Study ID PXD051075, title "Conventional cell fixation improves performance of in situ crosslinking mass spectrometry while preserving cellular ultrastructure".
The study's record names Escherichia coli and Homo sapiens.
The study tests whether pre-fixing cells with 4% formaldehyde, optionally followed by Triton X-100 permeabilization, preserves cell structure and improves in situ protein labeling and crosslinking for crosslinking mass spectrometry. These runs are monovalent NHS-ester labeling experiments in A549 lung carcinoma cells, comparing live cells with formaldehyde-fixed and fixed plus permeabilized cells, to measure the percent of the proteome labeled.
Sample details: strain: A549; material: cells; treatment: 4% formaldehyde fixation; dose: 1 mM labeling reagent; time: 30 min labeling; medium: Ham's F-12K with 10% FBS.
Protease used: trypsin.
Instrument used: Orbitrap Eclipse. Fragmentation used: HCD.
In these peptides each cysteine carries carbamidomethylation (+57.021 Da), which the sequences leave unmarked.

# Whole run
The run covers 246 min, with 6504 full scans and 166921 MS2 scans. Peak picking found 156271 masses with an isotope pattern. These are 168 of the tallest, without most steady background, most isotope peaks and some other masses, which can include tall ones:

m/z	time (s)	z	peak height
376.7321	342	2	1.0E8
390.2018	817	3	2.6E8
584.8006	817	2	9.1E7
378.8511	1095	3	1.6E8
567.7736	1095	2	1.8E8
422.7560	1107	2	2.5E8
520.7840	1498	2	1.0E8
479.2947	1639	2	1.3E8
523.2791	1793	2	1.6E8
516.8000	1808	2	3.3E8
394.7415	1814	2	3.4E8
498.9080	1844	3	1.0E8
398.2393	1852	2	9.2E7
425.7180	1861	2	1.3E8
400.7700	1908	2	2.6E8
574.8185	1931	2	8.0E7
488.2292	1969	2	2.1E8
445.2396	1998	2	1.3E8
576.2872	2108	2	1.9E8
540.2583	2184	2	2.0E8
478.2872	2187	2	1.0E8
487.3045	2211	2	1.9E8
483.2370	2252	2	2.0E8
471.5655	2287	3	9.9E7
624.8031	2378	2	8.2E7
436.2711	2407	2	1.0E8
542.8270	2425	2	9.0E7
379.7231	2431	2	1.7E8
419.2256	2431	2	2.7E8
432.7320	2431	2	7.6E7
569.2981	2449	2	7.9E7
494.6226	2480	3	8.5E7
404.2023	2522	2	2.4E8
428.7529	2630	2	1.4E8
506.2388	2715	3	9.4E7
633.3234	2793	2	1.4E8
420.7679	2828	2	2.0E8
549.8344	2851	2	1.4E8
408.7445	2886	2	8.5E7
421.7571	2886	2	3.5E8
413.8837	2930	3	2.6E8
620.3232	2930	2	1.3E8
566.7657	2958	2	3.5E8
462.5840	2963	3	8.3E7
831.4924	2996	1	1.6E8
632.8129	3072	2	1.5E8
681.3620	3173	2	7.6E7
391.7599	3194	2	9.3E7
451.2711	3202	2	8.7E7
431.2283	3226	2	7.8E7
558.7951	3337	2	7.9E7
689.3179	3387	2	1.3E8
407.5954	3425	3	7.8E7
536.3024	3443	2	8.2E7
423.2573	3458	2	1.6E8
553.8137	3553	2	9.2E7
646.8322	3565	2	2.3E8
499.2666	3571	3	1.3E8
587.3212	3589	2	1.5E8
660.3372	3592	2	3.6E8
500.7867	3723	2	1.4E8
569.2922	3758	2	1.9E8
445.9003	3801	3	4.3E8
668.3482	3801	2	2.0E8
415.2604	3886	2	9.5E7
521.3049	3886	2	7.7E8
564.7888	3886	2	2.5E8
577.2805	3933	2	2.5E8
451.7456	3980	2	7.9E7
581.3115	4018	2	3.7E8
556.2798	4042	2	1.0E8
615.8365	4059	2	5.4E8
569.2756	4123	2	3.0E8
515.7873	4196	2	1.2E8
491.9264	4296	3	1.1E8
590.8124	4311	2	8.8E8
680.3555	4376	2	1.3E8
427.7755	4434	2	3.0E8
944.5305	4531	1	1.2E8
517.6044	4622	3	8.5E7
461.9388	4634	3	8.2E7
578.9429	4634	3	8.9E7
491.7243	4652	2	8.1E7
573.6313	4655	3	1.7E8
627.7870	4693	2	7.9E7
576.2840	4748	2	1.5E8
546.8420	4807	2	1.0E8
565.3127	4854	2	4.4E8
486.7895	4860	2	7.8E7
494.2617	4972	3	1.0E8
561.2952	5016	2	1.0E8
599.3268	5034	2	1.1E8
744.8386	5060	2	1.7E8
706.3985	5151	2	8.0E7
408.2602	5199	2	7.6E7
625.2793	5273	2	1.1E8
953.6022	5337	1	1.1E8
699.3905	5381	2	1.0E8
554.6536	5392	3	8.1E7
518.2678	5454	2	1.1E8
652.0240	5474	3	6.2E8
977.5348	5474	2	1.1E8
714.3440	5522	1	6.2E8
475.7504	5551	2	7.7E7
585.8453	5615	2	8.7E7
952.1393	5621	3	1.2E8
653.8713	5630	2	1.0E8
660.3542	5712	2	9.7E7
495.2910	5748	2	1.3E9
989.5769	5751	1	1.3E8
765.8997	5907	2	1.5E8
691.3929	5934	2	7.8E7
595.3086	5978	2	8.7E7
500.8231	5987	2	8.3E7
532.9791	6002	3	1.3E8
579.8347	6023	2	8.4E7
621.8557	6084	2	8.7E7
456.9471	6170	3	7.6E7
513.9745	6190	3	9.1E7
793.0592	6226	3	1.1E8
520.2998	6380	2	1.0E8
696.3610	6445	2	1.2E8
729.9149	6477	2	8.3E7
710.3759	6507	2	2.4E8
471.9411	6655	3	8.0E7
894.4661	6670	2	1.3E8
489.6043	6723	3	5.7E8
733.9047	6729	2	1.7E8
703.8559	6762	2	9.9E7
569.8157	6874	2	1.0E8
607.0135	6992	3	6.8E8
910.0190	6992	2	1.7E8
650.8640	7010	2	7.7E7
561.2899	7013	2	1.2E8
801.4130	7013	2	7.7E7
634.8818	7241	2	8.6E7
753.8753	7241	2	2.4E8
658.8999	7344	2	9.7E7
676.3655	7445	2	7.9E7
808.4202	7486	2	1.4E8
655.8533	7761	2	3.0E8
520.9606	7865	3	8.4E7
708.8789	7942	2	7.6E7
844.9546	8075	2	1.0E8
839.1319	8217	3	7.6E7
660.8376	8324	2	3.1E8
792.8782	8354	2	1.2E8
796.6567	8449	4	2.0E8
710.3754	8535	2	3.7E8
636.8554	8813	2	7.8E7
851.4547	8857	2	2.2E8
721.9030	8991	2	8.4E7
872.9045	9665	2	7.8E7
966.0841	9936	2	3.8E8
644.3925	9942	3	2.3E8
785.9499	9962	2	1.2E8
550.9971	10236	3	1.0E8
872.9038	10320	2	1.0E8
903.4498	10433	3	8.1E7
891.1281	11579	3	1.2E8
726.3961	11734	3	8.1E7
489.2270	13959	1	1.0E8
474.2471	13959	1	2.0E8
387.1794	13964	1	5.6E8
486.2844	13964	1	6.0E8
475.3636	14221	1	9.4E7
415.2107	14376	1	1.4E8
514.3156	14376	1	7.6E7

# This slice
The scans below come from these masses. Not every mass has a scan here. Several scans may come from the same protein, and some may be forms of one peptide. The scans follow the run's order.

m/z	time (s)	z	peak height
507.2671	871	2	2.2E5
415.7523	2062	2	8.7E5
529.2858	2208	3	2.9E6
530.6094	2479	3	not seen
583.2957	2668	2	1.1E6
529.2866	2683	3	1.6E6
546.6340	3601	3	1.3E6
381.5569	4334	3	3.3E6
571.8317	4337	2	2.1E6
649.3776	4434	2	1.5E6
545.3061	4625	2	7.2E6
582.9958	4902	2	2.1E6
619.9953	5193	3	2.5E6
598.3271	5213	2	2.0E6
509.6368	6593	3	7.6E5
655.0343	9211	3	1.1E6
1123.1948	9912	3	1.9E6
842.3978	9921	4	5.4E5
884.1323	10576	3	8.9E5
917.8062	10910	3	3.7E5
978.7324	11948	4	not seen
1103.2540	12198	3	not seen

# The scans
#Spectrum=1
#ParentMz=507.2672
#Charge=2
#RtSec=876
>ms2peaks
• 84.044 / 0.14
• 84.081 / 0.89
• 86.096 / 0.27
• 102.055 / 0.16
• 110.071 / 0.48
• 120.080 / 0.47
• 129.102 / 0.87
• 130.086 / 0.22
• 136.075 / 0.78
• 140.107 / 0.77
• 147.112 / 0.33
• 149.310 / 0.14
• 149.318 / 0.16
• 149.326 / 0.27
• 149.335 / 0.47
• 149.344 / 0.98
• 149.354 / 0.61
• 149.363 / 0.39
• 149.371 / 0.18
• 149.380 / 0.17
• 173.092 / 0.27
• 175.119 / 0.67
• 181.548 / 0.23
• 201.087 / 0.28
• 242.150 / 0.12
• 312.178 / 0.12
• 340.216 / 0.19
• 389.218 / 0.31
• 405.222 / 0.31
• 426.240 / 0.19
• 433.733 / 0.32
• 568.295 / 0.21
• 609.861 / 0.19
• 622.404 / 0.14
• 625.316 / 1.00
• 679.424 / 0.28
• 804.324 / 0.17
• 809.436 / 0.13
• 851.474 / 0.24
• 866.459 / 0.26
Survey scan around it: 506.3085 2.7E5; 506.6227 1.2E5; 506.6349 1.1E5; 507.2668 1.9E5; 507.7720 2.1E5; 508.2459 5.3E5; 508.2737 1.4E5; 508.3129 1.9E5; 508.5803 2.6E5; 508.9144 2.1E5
Peak labels: 175.119 = y1, 312.178 = y2, 568.295 = y5, 625.316 = y6, 809.436 = y7, 405.222 = y7++, 866.459 = y8, 433.733 = y8++, 389.218 = b3, 84.044 = Q-NH3 immonium, 110.071 = H immonium, 120.080 = F immonium
First choice: FGK(prop)GGQAHR
Assignment confidence: probable
From: Succinate dehydrogenase [ubiquinone] flavoprotein subunit, mitochondrial (SDHA, P31040)

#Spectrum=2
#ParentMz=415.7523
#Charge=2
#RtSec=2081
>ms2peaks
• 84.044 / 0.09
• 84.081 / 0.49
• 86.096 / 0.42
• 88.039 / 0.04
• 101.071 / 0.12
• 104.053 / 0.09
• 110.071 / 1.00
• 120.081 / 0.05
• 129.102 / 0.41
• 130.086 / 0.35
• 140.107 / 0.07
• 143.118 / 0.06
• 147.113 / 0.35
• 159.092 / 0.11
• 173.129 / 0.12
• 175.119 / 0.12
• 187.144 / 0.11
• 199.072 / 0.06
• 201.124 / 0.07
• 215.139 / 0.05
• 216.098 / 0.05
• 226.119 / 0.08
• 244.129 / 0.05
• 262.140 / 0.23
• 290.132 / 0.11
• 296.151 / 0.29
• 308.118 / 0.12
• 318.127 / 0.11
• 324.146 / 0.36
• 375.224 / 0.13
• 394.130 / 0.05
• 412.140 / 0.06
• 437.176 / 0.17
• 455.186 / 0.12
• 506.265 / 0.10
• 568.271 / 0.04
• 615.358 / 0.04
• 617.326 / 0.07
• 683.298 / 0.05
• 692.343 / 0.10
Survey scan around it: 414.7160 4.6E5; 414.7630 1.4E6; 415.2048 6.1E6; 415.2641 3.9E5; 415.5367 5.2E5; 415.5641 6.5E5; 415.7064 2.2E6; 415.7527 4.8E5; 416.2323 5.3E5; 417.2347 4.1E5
Peak labels: 147.113 = y1, 375.224 = y3, 201.124 = b2, 129.102 = y1-H2O, 130.086 = y1-NH3, 173.129 = a2, 84.044 = E-H2O immonium, 84.081 = K-NH3 immonium, 86.096 = L/I immonium
First choice: LSK(prop)AVEK
Assignment confidence: probable
From: Pre-rRNA-processing protein TSR1 homolog (TSR1, Q2NL82)

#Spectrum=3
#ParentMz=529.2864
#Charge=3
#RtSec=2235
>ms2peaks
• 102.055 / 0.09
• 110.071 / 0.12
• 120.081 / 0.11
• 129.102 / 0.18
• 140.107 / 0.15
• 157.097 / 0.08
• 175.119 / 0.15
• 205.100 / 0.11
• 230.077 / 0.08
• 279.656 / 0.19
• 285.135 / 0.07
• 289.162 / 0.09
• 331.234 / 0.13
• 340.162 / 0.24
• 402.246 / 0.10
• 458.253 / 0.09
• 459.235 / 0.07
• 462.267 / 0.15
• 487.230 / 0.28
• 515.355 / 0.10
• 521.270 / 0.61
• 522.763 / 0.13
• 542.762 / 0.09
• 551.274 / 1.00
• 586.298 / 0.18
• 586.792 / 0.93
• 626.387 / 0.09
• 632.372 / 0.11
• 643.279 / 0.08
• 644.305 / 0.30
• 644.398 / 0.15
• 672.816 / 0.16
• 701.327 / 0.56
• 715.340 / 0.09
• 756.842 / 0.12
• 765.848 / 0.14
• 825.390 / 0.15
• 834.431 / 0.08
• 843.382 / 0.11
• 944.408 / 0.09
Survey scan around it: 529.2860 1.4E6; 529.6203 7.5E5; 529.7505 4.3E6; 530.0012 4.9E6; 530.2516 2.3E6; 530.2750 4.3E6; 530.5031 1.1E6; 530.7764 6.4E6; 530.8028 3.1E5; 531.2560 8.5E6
Peak labels: 331.234 = y3, 515.355 = y4, 644.398 = y5, 843.382 = b8, 129.102 = y1-H2O, 626.387 = y5-H2O, 102.055 = E immonium
First choice: DEQQISAAVEK(prop)AIK
Assignment confidence: uncertain
From: Hydroxysteroid dehydrogenase-like protein 2 (HSDL2, Q6YN16), if the peptide is right

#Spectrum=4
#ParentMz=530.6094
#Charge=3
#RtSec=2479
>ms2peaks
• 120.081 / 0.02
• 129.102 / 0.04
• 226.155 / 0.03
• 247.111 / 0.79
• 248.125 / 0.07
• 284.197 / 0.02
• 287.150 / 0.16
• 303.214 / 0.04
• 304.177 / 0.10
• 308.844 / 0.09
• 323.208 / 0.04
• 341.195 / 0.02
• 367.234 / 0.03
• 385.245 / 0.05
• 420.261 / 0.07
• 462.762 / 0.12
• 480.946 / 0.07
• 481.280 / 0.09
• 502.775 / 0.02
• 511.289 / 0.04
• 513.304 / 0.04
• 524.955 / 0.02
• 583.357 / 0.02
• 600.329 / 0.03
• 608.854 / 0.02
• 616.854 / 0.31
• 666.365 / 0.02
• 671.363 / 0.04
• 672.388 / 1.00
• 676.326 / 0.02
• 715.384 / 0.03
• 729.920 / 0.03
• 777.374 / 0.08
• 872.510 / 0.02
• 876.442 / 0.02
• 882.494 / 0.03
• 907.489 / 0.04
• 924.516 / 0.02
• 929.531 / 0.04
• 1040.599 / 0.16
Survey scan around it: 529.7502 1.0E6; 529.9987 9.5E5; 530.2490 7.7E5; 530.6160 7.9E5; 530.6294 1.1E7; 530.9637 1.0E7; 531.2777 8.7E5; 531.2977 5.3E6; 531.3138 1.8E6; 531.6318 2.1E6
Peak labels: nothing assigned
First choice: not identified

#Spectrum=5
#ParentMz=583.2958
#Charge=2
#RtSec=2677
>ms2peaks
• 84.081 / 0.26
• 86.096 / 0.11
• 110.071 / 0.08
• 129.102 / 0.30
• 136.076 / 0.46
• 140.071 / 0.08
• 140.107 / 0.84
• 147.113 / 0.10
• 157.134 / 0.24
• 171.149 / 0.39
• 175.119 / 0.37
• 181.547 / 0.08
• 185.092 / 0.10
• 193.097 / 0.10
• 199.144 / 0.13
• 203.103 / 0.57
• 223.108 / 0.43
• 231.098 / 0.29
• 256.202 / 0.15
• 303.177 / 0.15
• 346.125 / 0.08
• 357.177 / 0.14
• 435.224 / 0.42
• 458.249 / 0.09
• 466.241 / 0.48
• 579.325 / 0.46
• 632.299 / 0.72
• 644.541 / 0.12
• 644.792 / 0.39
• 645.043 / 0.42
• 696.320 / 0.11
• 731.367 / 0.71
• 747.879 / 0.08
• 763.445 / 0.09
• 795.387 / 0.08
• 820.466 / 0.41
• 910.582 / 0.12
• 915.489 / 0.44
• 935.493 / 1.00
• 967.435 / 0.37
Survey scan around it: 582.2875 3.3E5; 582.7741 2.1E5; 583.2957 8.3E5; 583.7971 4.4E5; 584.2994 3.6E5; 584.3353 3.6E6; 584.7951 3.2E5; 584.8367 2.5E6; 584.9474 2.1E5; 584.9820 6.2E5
Peak labels: 175.119 = y1, 303.177 = y2, 466.241 = y3, 579.325 = y4, 763.445 = y5, 820.466 = y6, 935.493 = y7, 231.098 = b2, 346.125 = b3, 203.103 = a2, 357.177 = int DGK(prop), 86.096 = L/I immonium, 136.076 = Y immonium
First choice: TEDGK(prop)IYQR
Assignment confidence: probable
From: Succinate dehydrogenase [ubiquinone] flavoprotein subunit, mitochondrial (SDHA, P31040)

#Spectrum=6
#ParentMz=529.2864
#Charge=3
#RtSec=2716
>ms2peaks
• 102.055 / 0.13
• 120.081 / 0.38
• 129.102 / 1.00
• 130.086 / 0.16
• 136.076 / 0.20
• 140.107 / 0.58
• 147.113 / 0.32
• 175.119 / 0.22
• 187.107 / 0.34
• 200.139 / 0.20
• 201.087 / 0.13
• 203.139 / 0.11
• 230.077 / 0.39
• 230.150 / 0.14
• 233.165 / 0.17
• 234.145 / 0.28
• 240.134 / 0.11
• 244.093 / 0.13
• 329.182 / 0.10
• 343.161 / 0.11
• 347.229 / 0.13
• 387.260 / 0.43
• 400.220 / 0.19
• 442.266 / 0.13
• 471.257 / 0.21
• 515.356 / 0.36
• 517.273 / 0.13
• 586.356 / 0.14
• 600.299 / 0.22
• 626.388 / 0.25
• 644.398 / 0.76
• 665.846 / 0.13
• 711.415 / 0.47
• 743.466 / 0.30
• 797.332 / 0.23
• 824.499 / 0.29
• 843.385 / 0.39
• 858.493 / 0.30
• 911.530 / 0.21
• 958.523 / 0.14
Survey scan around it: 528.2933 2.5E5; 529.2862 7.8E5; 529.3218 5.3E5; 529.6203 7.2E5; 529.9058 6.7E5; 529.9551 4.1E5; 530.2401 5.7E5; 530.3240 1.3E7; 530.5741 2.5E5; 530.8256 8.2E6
Peak labels: nothing assigned
First choice: unidentified

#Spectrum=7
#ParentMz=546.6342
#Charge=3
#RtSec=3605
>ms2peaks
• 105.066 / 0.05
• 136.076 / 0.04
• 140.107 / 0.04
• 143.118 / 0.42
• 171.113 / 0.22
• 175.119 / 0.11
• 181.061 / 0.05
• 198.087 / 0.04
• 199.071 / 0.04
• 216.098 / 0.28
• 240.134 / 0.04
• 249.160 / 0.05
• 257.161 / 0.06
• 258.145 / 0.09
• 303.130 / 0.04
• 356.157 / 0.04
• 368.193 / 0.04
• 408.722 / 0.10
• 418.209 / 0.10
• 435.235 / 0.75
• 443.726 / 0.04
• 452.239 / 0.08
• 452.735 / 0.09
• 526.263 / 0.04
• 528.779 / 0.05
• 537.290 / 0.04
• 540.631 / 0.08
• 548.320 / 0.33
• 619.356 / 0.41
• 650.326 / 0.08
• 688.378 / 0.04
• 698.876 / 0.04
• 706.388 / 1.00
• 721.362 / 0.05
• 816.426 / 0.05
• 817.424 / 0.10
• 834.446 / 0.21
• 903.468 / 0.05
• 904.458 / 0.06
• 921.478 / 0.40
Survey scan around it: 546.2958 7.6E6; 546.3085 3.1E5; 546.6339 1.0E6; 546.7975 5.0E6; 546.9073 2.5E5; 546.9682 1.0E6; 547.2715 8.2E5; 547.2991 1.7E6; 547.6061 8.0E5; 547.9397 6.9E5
Peak labels: nothing assigned
First choice: no reliable match

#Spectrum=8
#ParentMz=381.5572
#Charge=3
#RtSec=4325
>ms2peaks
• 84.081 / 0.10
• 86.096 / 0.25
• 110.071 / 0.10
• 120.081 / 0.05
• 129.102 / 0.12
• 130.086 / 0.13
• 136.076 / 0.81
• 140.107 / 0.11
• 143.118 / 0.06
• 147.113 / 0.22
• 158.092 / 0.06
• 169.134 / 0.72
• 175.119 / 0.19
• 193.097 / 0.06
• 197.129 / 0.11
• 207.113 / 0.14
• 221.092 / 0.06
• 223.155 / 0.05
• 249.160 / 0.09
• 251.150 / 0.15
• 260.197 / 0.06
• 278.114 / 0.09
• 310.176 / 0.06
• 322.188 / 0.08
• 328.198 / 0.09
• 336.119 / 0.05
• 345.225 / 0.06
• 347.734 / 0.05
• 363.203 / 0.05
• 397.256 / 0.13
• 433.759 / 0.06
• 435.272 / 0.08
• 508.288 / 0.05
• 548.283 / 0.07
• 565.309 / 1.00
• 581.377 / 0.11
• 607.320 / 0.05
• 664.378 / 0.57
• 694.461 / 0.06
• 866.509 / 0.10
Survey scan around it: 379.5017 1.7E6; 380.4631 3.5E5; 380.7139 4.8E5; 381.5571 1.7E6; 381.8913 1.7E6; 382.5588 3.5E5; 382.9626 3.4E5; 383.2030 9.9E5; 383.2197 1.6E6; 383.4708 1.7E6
Peak labels: 147.113 = y1, 260.197 = y2, 397.256 = y3, 581.377 = y4, 694.461 = y5, 347.734 = y5++, 866.509 = y7, 433.759 = y7++, 129.102 = y1-H2O, 130.086 = y1-NH3, 249.160 = a2, 336.119 = int YGD, 435.272 = int LK(prop)H, 84.081 = K-NH3 immonium, 86.096 = L/I immonium, 110.071 = H immonium, 136.076 = Y immonium
First choice: LYGDLK(prop)HLK
Assignment confidence: probable
From: Succinate dehydrogenase [ubiquinone] flavoprotein subunit, mitochondrial (SDHA, P31040)

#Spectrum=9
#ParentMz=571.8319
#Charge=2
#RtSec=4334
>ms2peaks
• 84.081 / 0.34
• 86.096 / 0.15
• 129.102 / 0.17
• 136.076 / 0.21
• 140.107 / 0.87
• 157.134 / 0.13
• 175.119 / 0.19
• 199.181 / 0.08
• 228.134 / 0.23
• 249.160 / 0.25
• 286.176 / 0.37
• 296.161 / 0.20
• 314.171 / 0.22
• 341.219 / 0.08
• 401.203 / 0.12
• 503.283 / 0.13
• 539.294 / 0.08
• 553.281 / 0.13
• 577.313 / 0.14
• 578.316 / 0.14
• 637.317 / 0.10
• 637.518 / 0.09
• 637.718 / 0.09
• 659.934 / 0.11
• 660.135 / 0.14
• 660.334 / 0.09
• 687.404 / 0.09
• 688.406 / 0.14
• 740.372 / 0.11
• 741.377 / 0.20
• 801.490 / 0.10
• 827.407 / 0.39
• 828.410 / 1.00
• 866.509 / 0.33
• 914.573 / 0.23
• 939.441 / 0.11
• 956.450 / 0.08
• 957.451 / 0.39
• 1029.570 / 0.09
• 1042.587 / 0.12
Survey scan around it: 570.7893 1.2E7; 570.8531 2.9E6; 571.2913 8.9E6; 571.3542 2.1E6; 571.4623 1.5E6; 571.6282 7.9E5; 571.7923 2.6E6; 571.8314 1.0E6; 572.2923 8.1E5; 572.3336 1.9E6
Peak labels: 866.509 = y7, 1029.570 = y8, 129.102 = y1-H2O, 249.160 = a2, 84.081 = K-NH3 immonium, 86.096 = L/I immonium, 136.076 = Y immonium
First choice: LYGDLK(prop)HLK
Assignment confidence: outside chance
From: Succinate dehydrogenase [ubiquinone] flavoprotein subunit, mitochondrial (SDHA, P31040), if the peptide is right

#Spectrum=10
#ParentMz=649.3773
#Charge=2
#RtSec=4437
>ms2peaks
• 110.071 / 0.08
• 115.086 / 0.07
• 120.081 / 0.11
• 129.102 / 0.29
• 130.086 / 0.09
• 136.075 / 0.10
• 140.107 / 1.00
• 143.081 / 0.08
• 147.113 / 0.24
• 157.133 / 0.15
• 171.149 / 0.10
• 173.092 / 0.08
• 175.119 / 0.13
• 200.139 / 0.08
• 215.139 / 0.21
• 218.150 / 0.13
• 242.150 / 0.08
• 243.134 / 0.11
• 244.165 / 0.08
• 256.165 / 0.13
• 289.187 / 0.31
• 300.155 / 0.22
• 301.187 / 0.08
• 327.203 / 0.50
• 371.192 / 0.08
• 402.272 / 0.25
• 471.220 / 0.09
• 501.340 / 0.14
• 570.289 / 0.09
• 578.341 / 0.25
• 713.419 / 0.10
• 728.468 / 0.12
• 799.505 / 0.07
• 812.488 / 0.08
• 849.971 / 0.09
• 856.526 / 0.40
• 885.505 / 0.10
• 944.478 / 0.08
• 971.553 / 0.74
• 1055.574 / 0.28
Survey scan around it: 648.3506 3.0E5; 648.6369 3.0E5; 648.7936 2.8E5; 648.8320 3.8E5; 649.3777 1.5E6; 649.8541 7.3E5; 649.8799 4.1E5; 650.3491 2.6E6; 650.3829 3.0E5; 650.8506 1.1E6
Peak labels: 147.113 = y1, 218.150 = y2, 289.187 = y3, 402.272 = y4, 501.340 = y5, 728.468 = y7, 799.505 = y8, 856.526 = y9, 971.553 = y10, 578.341 = y11++, 143.081 = b2, 327.203 = b3, 570.289 = b6, 129.102 = y1-H2O, 130.086 = y1-NH3, 200.139 = y2-H2O, 115.086 = a2, 256.165 = int AK(prop), 300.155 = int K(prop)D, 371.192 = int AK(prop)D
First choice: AAK(prop)DGANIVIAAK
Assignment confidence: probable
From: Hydroxysteroid dehydrogenase-like protein 2 (HSDL2, Q6YN16)

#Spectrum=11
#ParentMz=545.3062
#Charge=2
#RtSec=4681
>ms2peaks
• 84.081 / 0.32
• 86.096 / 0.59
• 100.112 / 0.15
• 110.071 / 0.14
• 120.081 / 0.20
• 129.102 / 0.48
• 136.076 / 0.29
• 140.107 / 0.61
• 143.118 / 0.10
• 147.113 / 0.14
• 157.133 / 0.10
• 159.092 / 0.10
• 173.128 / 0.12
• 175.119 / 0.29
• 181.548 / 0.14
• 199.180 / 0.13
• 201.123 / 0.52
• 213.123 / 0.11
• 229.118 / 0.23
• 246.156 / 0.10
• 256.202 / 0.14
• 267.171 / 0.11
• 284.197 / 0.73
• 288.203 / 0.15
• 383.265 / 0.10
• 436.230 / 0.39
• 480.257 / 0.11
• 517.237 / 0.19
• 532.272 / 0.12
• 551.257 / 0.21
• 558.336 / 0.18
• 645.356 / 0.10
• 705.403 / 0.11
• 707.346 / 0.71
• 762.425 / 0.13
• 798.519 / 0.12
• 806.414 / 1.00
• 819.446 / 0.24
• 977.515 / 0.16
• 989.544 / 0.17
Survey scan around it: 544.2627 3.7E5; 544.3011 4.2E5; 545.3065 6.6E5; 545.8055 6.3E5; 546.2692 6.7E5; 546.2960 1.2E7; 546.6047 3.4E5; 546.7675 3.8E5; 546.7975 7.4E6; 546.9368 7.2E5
Peak labels: nothing assigned
First choice: none found

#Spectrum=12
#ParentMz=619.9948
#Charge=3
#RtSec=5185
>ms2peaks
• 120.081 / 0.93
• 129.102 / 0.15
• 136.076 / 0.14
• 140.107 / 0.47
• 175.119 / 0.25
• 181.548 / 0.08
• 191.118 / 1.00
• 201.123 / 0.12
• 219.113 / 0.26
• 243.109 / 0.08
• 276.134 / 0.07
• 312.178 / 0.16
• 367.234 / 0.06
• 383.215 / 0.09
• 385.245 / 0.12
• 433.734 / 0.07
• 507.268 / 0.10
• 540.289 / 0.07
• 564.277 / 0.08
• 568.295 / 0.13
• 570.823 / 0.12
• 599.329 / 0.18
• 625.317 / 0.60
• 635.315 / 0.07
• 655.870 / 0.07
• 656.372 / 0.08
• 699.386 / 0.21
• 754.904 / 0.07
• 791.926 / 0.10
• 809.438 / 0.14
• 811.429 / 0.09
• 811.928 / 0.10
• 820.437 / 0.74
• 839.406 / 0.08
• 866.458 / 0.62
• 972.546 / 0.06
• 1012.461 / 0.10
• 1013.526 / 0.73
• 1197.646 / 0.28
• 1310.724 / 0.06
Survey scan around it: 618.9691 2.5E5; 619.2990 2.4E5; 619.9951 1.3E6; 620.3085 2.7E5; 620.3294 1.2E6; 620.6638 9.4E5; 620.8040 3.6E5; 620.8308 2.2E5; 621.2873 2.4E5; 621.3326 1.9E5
Against scan 1, the neutral mass is about 844.44 Da heavier. Shared peaks include that scan's y1, y2, y5, y6, y7, y8 and y8++.
Peak labels: 175.119 = y1, 312.178 = y2, 383.215 = y3, 568.295 = y5, 625.317 = y6, 809.438 = y7, 866.458 = y8, 433.734 = y8++, 1013.526 = y9, 507.268 = y9++, 1197.646 = y10, 599.329 = y10++, 1310.724 = y11, 655.870 = y11++, 699.386 = y12++, 791.926 = y14++, 820.437 = y15++, 219.113 = b2, 276.134 = b3, 754.904 = y13-NH3++, 811.429 = y15-H2O++, 811.928 = y15-NH3++, 191.118 = a2, 201.123 = int SL, 243.109 = int GGQ, 367.234 = int SLK(prop)-H2O, 385.245 = int SLK(prop), 120.081 = F immonium, 656.372 = y11++ isotope
First choice: AFGGQSLK(prop)FGK(prop)GGQAHR
Assignment confidence: probable
From: Succinate dehydrogenase [ubiquinone] flavoprotein subunit, mitochondrial (SDHA, P31040)

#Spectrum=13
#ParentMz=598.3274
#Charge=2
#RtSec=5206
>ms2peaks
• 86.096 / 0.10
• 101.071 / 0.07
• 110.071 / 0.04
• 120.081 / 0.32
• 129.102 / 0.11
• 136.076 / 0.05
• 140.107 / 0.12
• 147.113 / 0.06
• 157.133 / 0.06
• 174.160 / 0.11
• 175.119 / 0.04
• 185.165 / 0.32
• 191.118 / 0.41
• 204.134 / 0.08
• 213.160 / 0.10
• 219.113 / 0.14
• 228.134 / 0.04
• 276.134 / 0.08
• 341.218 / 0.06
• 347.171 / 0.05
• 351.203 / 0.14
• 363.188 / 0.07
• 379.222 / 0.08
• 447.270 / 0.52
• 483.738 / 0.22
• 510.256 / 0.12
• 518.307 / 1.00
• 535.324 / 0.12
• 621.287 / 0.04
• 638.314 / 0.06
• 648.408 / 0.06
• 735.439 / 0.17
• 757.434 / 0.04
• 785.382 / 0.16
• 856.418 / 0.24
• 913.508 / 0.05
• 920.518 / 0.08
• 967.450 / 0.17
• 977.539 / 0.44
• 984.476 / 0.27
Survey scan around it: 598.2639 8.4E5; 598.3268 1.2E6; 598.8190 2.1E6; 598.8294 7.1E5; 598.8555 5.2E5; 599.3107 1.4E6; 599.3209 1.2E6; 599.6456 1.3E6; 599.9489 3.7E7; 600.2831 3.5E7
Against scan 12, this peptide measures about 662.32 Da lighter. Recurring here: that scan's b2 and b3. Moved by the same mass: that scan's y7 to 147.113 (y1 here), y8 to 204.134 (y2 here), y9 to 351.203 (y3 here), y10 to 535.324 (y4 here), y11 to 648.408 (y5 here).
Peak labels: 147.113 = y1, 204.134 = y2, 351.203 = y3, 535.324 = y4, 648.408 = y5, 735.439 = y6, 920.518 = y8, 977.539 = y9, 219.113 = b2, 276.134 = b3, 129.102 = y1-H2O, 191.118 = a2, 86.096 = L/I immonium, 101.071 = Q immonium, 120.081 = F immonium
First choice: AFGGQSLK(prop)FGK
Assignment confidence: probable
From: Succinate dehydrogenase [ubiquinone] flavoprotein subunit, mitochondrial (SDHA, P31040)

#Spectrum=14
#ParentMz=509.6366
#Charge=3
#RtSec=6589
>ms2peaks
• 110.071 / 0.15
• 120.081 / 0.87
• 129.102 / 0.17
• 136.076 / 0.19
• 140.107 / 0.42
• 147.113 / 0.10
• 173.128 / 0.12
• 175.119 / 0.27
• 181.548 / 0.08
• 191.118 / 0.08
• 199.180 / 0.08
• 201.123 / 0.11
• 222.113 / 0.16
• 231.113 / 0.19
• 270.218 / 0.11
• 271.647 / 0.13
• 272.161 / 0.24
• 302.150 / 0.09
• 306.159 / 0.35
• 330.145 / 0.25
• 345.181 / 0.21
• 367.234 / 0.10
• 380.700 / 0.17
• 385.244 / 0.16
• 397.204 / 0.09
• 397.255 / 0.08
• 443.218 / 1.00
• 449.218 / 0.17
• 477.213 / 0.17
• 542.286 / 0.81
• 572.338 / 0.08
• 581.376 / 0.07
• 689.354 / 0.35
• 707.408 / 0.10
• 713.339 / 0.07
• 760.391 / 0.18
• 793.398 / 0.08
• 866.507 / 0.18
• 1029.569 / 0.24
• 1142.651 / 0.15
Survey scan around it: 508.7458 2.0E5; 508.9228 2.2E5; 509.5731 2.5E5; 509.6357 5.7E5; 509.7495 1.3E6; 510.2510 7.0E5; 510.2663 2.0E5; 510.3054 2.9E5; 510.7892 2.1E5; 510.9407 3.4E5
Against scan 8, this peptide measures about 384.24 Da heavier. The peaks in common include that scan's y1, y3, y4 and y7.
Peak labels: 147.113 = y1, 397.255 = y3, 581.376 = y4, 866.507 = y7, 1029.569 = y8, 1142.651 = y9, 707.408 = y11++, 201.123 = b2, 385.244 = b3, 129.102 = y1-H2O, 367.234 = b3-H2O, 173.128 = a2, 110.071 = H immonium, 136.076 = Y immonium
First choice: ISK(prop)LYGDLK(prop)HLK
Assignment confidence: probable
From: Succinate dehydrogenase [ubiquinone] flavoprotein subunit, mitochondrial (SDHA, P31040)

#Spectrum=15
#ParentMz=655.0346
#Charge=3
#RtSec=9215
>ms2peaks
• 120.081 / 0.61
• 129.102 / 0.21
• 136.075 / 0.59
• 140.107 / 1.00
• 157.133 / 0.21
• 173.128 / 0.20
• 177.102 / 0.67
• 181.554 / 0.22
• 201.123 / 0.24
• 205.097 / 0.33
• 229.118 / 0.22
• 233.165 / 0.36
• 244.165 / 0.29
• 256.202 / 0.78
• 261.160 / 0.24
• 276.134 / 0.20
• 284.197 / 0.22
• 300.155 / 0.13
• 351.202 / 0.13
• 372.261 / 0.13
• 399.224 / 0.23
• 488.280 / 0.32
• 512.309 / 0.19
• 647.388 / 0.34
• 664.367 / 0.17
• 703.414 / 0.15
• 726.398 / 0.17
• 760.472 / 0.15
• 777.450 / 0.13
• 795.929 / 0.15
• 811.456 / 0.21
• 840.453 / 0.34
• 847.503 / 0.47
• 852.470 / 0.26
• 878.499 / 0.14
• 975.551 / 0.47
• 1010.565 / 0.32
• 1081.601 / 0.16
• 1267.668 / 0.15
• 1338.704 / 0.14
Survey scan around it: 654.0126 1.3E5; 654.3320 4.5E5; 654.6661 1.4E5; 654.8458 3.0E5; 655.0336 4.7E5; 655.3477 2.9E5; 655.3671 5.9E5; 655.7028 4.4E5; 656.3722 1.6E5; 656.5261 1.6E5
Peak labels: 244.165 = y2, 372.261 = y3, 647.388 = y5, 760.472 = y6, 847.503 = y7, 1010.565 = y8, 1081.601 = y9, 1267.668 = y11, 1338.704 = y12, 726.398 = y13++, 840.453 = y15++, 284.197 = b2, 399.224 = b3, 512.309 = b4, 811.456 = b7, 129.102 = y1-H2O, 157.133 = a1, 256.202 = a2, 173.128 = int SI-CO, 201.123 = int SI, 229.118 = int DI, 233.165 = int IF-CO, 261.160 = int IF, 276.134 = int FQ, 300.155 = int IAD, 120.081 = F immonium, 136.075 = Y immonium
First choice: K(prop)VDIIADAAYSIFQKPK
Assignment confidence: probable
From: Hydroxysteroid dehydrogenase-like protein 2 (HSDL2, Q6YN16)

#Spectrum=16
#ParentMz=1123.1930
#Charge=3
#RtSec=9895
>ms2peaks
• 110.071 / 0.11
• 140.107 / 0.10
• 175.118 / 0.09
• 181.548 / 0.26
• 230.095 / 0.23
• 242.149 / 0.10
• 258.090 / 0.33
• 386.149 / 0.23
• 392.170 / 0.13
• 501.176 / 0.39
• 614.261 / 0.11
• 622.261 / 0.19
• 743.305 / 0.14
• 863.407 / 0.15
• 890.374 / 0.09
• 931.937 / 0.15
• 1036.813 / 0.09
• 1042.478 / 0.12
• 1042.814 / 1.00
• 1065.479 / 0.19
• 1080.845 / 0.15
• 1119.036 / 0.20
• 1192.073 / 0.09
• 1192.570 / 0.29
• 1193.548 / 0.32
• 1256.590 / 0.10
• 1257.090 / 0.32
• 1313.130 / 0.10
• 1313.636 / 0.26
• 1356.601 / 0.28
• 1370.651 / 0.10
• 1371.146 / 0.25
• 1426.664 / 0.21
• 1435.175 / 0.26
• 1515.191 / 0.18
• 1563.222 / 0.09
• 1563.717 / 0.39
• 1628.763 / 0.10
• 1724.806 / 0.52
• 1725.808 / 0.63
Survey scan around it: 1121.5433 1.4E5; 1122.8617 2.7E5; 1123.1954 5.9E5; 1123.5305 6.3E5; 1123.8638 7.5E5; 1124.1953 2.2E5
Peak labels: 175.118 = y1, 392.170 = y3, 622.261 = y5, 1065.479 = y9, 1193.548 = y11, 1356.601 = y12, 1724.806 = y16, 1192.073 = y21++, 1256.590 = y22++, 1313.130 = y23++, 1370.651 = y24++, 1435.175 = y25++, 1515.191 = y26++, 1563.717 = y27++, 1042.814 = y27+++, 242.149 = b3, 743.305 = b7, 1426.664 = y25-NH3++, 110.071 = H immonium, 1313.636 = y23++ isotope, 1371.146 = y24++ isotope, 1725.808 = y16 isotope
First choice: AGLPCQ(deam)DLEFVQFHPTGIYGAGCLITEGCR
Assignment confidence: favoured
From: Succinate dehydrogenase [ubiquinone] flavoprotein subunit, mitochondrial (SDHA, P31040), if the peptide is right

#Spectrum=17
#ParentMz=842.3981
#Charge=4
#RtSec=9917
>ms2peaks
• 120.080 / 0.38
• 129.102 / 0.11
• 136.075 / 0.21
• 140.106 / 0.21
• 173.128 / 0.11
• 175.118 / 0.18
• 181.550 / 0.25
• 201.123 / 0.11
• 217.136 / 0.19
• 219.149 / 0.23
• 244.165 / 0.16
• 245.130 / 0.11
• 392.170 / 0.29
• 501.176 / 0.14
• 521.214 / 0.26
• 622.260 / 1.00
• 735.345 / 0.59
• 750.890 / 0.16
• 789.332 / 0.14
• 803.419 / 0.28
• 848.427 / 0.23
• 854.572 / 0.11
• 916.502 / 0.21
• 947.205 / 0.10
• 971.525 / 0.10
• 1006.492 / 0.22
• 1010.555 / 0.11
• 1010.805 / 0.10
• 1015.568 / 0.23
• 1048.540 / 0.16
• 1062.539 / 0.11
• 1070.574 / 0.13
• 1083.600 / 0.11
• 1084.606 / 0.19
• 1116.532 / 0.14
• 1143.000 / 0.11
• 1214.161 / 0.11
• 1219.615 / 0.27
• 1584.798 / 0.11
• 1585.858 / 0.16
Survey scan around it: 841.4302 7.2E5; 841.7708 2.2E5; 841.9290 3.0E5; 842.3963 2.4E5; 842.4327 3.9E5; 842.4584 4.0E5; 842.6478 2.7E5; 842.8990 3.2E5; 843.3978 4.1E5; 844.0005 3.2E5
Peak labels: 175.118 = y1, 392.170 = y3, 521.214 = y4, 622.260 = y5, 735.345 = y6, 848.427 = y7, 501.176 = int PCQD, 120.080 = F immonium, 136.075 = Y immonium
First choice: AGLPCQDLEFVQFHPTGIYGAGCLITEGCR
Assignment confidence: uncertain
From: Succinate dehydrogenase [ubiquinone] flavoprotein subunit, mitochondrial (SDHA, P31040), if the peptide is right

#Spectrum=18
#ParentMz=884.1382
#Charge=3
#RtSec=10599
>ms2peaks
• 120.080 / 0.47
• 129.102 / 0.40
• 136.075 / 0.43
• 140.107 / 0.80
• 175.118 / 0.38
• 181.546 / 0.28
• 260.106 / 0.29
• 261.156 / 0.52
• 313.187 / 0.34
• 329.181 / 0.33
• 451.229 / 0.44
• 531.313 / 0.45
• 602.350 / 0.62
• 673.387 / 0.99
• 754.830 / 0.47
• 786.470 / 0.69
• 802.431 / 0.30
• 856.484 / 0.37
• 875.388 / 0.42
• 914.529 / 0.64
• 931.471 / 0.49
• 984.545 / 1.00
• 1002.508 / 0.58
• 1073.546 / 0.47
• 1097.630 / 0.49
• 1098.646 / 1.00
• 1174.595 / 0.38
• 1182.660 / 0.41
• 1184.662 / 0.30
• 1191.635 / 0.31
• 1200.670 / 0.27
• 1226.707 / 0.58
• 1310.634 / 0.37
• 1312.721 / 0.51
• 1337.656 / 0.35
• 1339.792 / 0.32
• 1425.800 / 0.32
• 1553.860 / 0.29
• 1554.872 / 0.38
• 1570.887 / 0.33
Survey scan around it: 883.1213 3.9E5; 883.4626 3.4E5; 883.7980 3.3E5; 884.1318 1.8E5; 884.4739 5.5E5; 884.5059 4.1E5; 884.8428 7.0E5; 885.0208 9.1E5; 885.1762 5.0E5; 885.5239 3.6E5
Peak labels: 261.156 = y3, 673.387 = y7, 802.431 = y8, 931.471 = y9, 1002.508 = y10, 1073.546 = y11, 1174.595 = y12, 1337.656 = y13, 1200.670 = b11, 129.102 = y1-H2O, 1182.660 = b11-H2O, 136.075 = Y immonium
First choice: TAQPHPK(prop)LLGTIYTAAEEIEAVGGK
Assignment confidence: uncertain
From: Hydroxysteroid dehydrogenase-like protein 2 (HSDL2, Q6YN16), if the peptide is right

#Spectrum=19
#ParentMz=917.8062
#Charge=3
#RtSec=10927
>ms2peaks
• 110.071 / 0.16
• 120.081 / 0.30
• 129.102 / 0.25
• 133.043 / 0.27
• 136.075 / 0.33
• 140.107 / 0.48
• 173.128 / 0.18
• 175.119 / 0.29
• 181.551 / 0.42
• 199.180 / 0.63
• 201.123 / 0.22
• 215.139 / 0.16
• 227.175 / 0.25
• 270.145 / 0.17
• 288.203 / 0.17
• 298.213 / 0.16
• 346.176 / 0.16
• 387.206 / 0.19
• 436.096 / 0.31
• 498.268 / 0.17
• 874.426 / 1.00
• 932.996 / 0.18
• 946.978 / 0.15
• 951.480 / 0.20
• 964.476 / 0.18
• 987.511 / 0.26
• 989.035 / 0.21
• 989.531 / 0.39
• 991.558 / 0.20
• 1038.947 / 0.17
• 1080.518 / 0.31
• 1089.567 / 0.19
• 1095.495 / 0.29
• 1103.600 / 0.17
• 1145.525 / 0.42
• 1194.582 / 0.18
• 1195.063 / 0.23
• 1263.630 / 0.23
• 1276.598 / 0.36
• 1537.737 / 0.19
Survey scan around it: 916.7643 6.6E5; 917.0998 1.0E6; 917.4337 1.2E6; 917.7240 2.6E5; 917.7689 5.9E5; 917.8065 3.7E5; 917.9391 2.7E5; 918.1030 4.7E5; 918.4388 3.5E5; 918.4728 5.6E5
Peak labels: 874.426 = y9, 987.511 = y10, 989.035 = y18++, 227.175 = b2, 387.206 = b3, 129.102 = y1-H2O, 199.180 = a2, 436.096 = int CCD, 110.071 = H immonium, 133.043 = C(cam) immonium, 989.531 = y18++ isotope
First choice: LICCDILDVLDK(prop)HLIPAANTGESK
Assignment confidence: outside chance
From: 14-3-3 protein epsilon (YWHAE, P62258), if the peptide is right

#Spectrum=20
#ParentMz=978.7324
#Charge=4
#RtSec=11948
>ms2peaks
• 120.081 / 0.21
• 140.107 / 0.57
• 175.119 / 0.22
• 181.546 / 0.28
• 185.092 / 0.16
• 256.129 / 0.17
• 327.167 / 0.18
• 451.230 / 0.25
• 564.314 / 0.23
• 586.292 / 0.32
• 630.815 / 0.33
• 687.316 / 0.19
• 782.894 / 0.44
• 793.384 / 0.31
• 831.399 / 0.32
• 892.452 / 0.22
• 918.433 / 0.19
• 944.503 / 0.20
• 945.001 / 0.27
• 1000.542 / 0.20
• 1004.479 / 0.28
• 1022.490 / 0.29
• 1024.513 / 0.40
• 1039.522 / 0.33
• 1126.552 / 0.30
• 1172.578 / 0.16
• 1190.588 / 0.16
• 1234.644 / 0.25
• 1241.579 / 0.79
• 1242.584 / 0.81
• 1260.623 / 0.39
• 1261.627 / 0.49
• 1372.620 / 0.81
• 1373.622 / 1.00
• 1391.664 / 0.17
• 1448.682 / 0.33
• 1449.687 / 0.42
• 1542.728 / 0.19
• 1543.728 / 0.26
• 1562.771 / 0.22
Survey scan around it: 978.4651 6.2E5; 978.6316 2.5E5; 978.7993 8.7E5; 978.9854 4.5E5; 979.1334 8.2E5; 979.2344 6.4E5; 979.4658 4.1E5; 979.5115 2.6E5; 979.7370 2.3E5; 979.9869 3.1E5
Peak labels: 1000.542 = y8, 1234.644 = y10, 185.092 = b2, 256.129 = b3, 327.167 = b4, 944.503 = b18++, 1024.513 = b19++, 120.081 = F immonium, 945.001 = b18++ isotope
First choice: (ac)-AAAAASHLNLDALREVLECPICMESFTEEQLRPK
Assignment confidence: uncertain
From: E3 ubiquitin-protein ligase TRIM32 (TRIM32, Q13049), if the peptide is right

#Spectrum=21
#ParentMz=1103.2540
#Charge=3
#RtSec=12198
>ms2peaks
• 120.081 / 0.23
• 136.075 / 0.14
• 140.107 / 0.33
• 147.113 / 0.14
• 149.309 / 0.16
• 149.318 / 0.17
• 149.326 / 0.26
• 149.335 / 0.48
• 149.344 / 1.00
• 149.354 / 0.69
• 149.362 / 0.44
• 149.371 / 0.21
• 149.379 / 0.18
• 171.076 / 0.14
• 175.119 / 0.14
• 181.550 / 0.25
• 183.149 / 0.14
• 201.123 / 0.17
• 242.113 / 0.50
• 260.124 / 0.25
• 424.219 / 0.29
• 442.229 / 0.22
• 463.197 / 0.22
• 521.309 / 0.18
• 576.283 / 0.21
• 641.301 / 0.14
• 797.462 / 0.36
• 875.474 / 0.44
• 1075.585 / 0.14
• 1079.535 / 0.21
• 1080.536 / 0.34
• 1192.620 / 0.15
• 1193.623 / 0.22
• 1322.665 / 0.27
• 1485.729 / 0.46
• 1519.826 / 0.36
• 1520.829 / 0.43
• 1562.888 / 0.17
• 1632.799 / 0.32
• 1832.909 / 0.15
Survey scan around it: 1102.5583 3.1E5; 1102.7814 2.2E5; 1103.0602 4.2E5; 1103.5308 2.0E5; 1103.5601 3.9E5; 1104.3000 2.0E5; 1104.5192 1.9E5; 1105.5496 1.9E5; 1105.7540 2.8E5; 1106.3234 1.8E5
Peak labels: 175.119 = y1, 875.474 = y7, 1075.585 = y9, 1519.826 = y13, 201.123 = a2, 136.075 = Y immonium, 1520.829 = y13 isotope
First choice: DIAK(prop)HLPDGCPAMLVLPLYASLPYAQQLR as its M+1 isotope
Assignment confidence: uncertain
From: ATP-dependent RNA helicase DHX33 (DHX33, Q9H6R0), if the peptide is right

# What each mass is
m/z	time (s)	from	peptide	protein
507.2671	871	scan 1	FGK(prop)GGQAHR	SDHA
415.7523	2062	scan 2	LSK(prop)AVEK	TSR1
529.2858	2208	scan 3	DEQQISAAVEK(prop)AIK (only a guess)	HSDL2, if the peptide is right
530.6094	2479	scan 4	unknown	-
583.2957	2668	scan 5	TEDGK(prop)IYQR	SDHA
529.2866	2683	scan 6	unknown	-
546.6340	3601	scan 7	unknown	-
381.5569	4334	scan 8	LYGDLK(prop)HLK	SDHA
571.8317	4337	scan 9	LYGDLK(prop)HLK (only a guess)	SDHA, if the peptide is right
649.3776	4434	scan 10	AAK(prop)DGANIVIAAK	HSDL2
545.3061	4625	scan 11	unknown	-
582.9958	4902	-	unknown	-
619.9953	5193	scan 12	AFGGQSLK(prop)FGK(prop)GGQAHR	SDHA
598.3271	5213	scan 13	AFGGQSLK(prop)FGK	SDHA
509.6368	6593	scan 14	ISK(prop)LYGDLK(prop)HLK	SDHA
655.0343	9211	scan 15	K(prop)VDIIADAAYSIFQKPK	HSDL2
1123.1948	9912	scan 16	AGLPCQ(deam)DLEFVQFHPTGIYGAGCLITEGCR (uncertain)	SDHA, if the peptide is right
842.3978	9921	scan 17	AGLPCQDLEFVQFHPTGIYGAGCLITEGCR (uncertain)	SDHA, if the peptide is right
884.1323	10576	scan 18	TAQPHPK(prop)LLGTIYTAAEEIEAVGGK (only a guess)	HSDL2, if the peptide is right
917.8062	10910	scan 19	LICCDILDVLDK(prop)HLIPAANTGESK (only a guess)	YWHAE, if the peptide is right
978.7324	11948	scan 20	(ac)-AAAAASHLNLDALREVLECPICMESFTEEQLRPK (uncertain)	TRIM32, if the peptide is right
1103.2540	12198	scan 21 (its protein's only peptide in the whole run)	DIAK(prop)HLPDGCPAMLVLPLYASLPYAQQLR as its M+1 isotope (only a guess)	DHX33, if the peptide is right (rests on one peptide)

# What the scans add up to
- Scans 1, 5, 8, 12, 13 and 14: 6 peptides of Succinate dehydrogenase [ubiquinone] flavoprotein subunit, mitochondrial (SDHA, P31040). These scans cover residues 163-188 and 539-550 of its 664 residues. Scans 9, 16 and 17 may belong here too.
- Scans 10 and 15: 2 peptides of Hydroxysteroid dehydrogenase-like protein 2 (HSDL2, Q6YN16). These scans cover residues 30-42 and 220-236 of its 418 residues. Scans 3 and 18 may belong here too.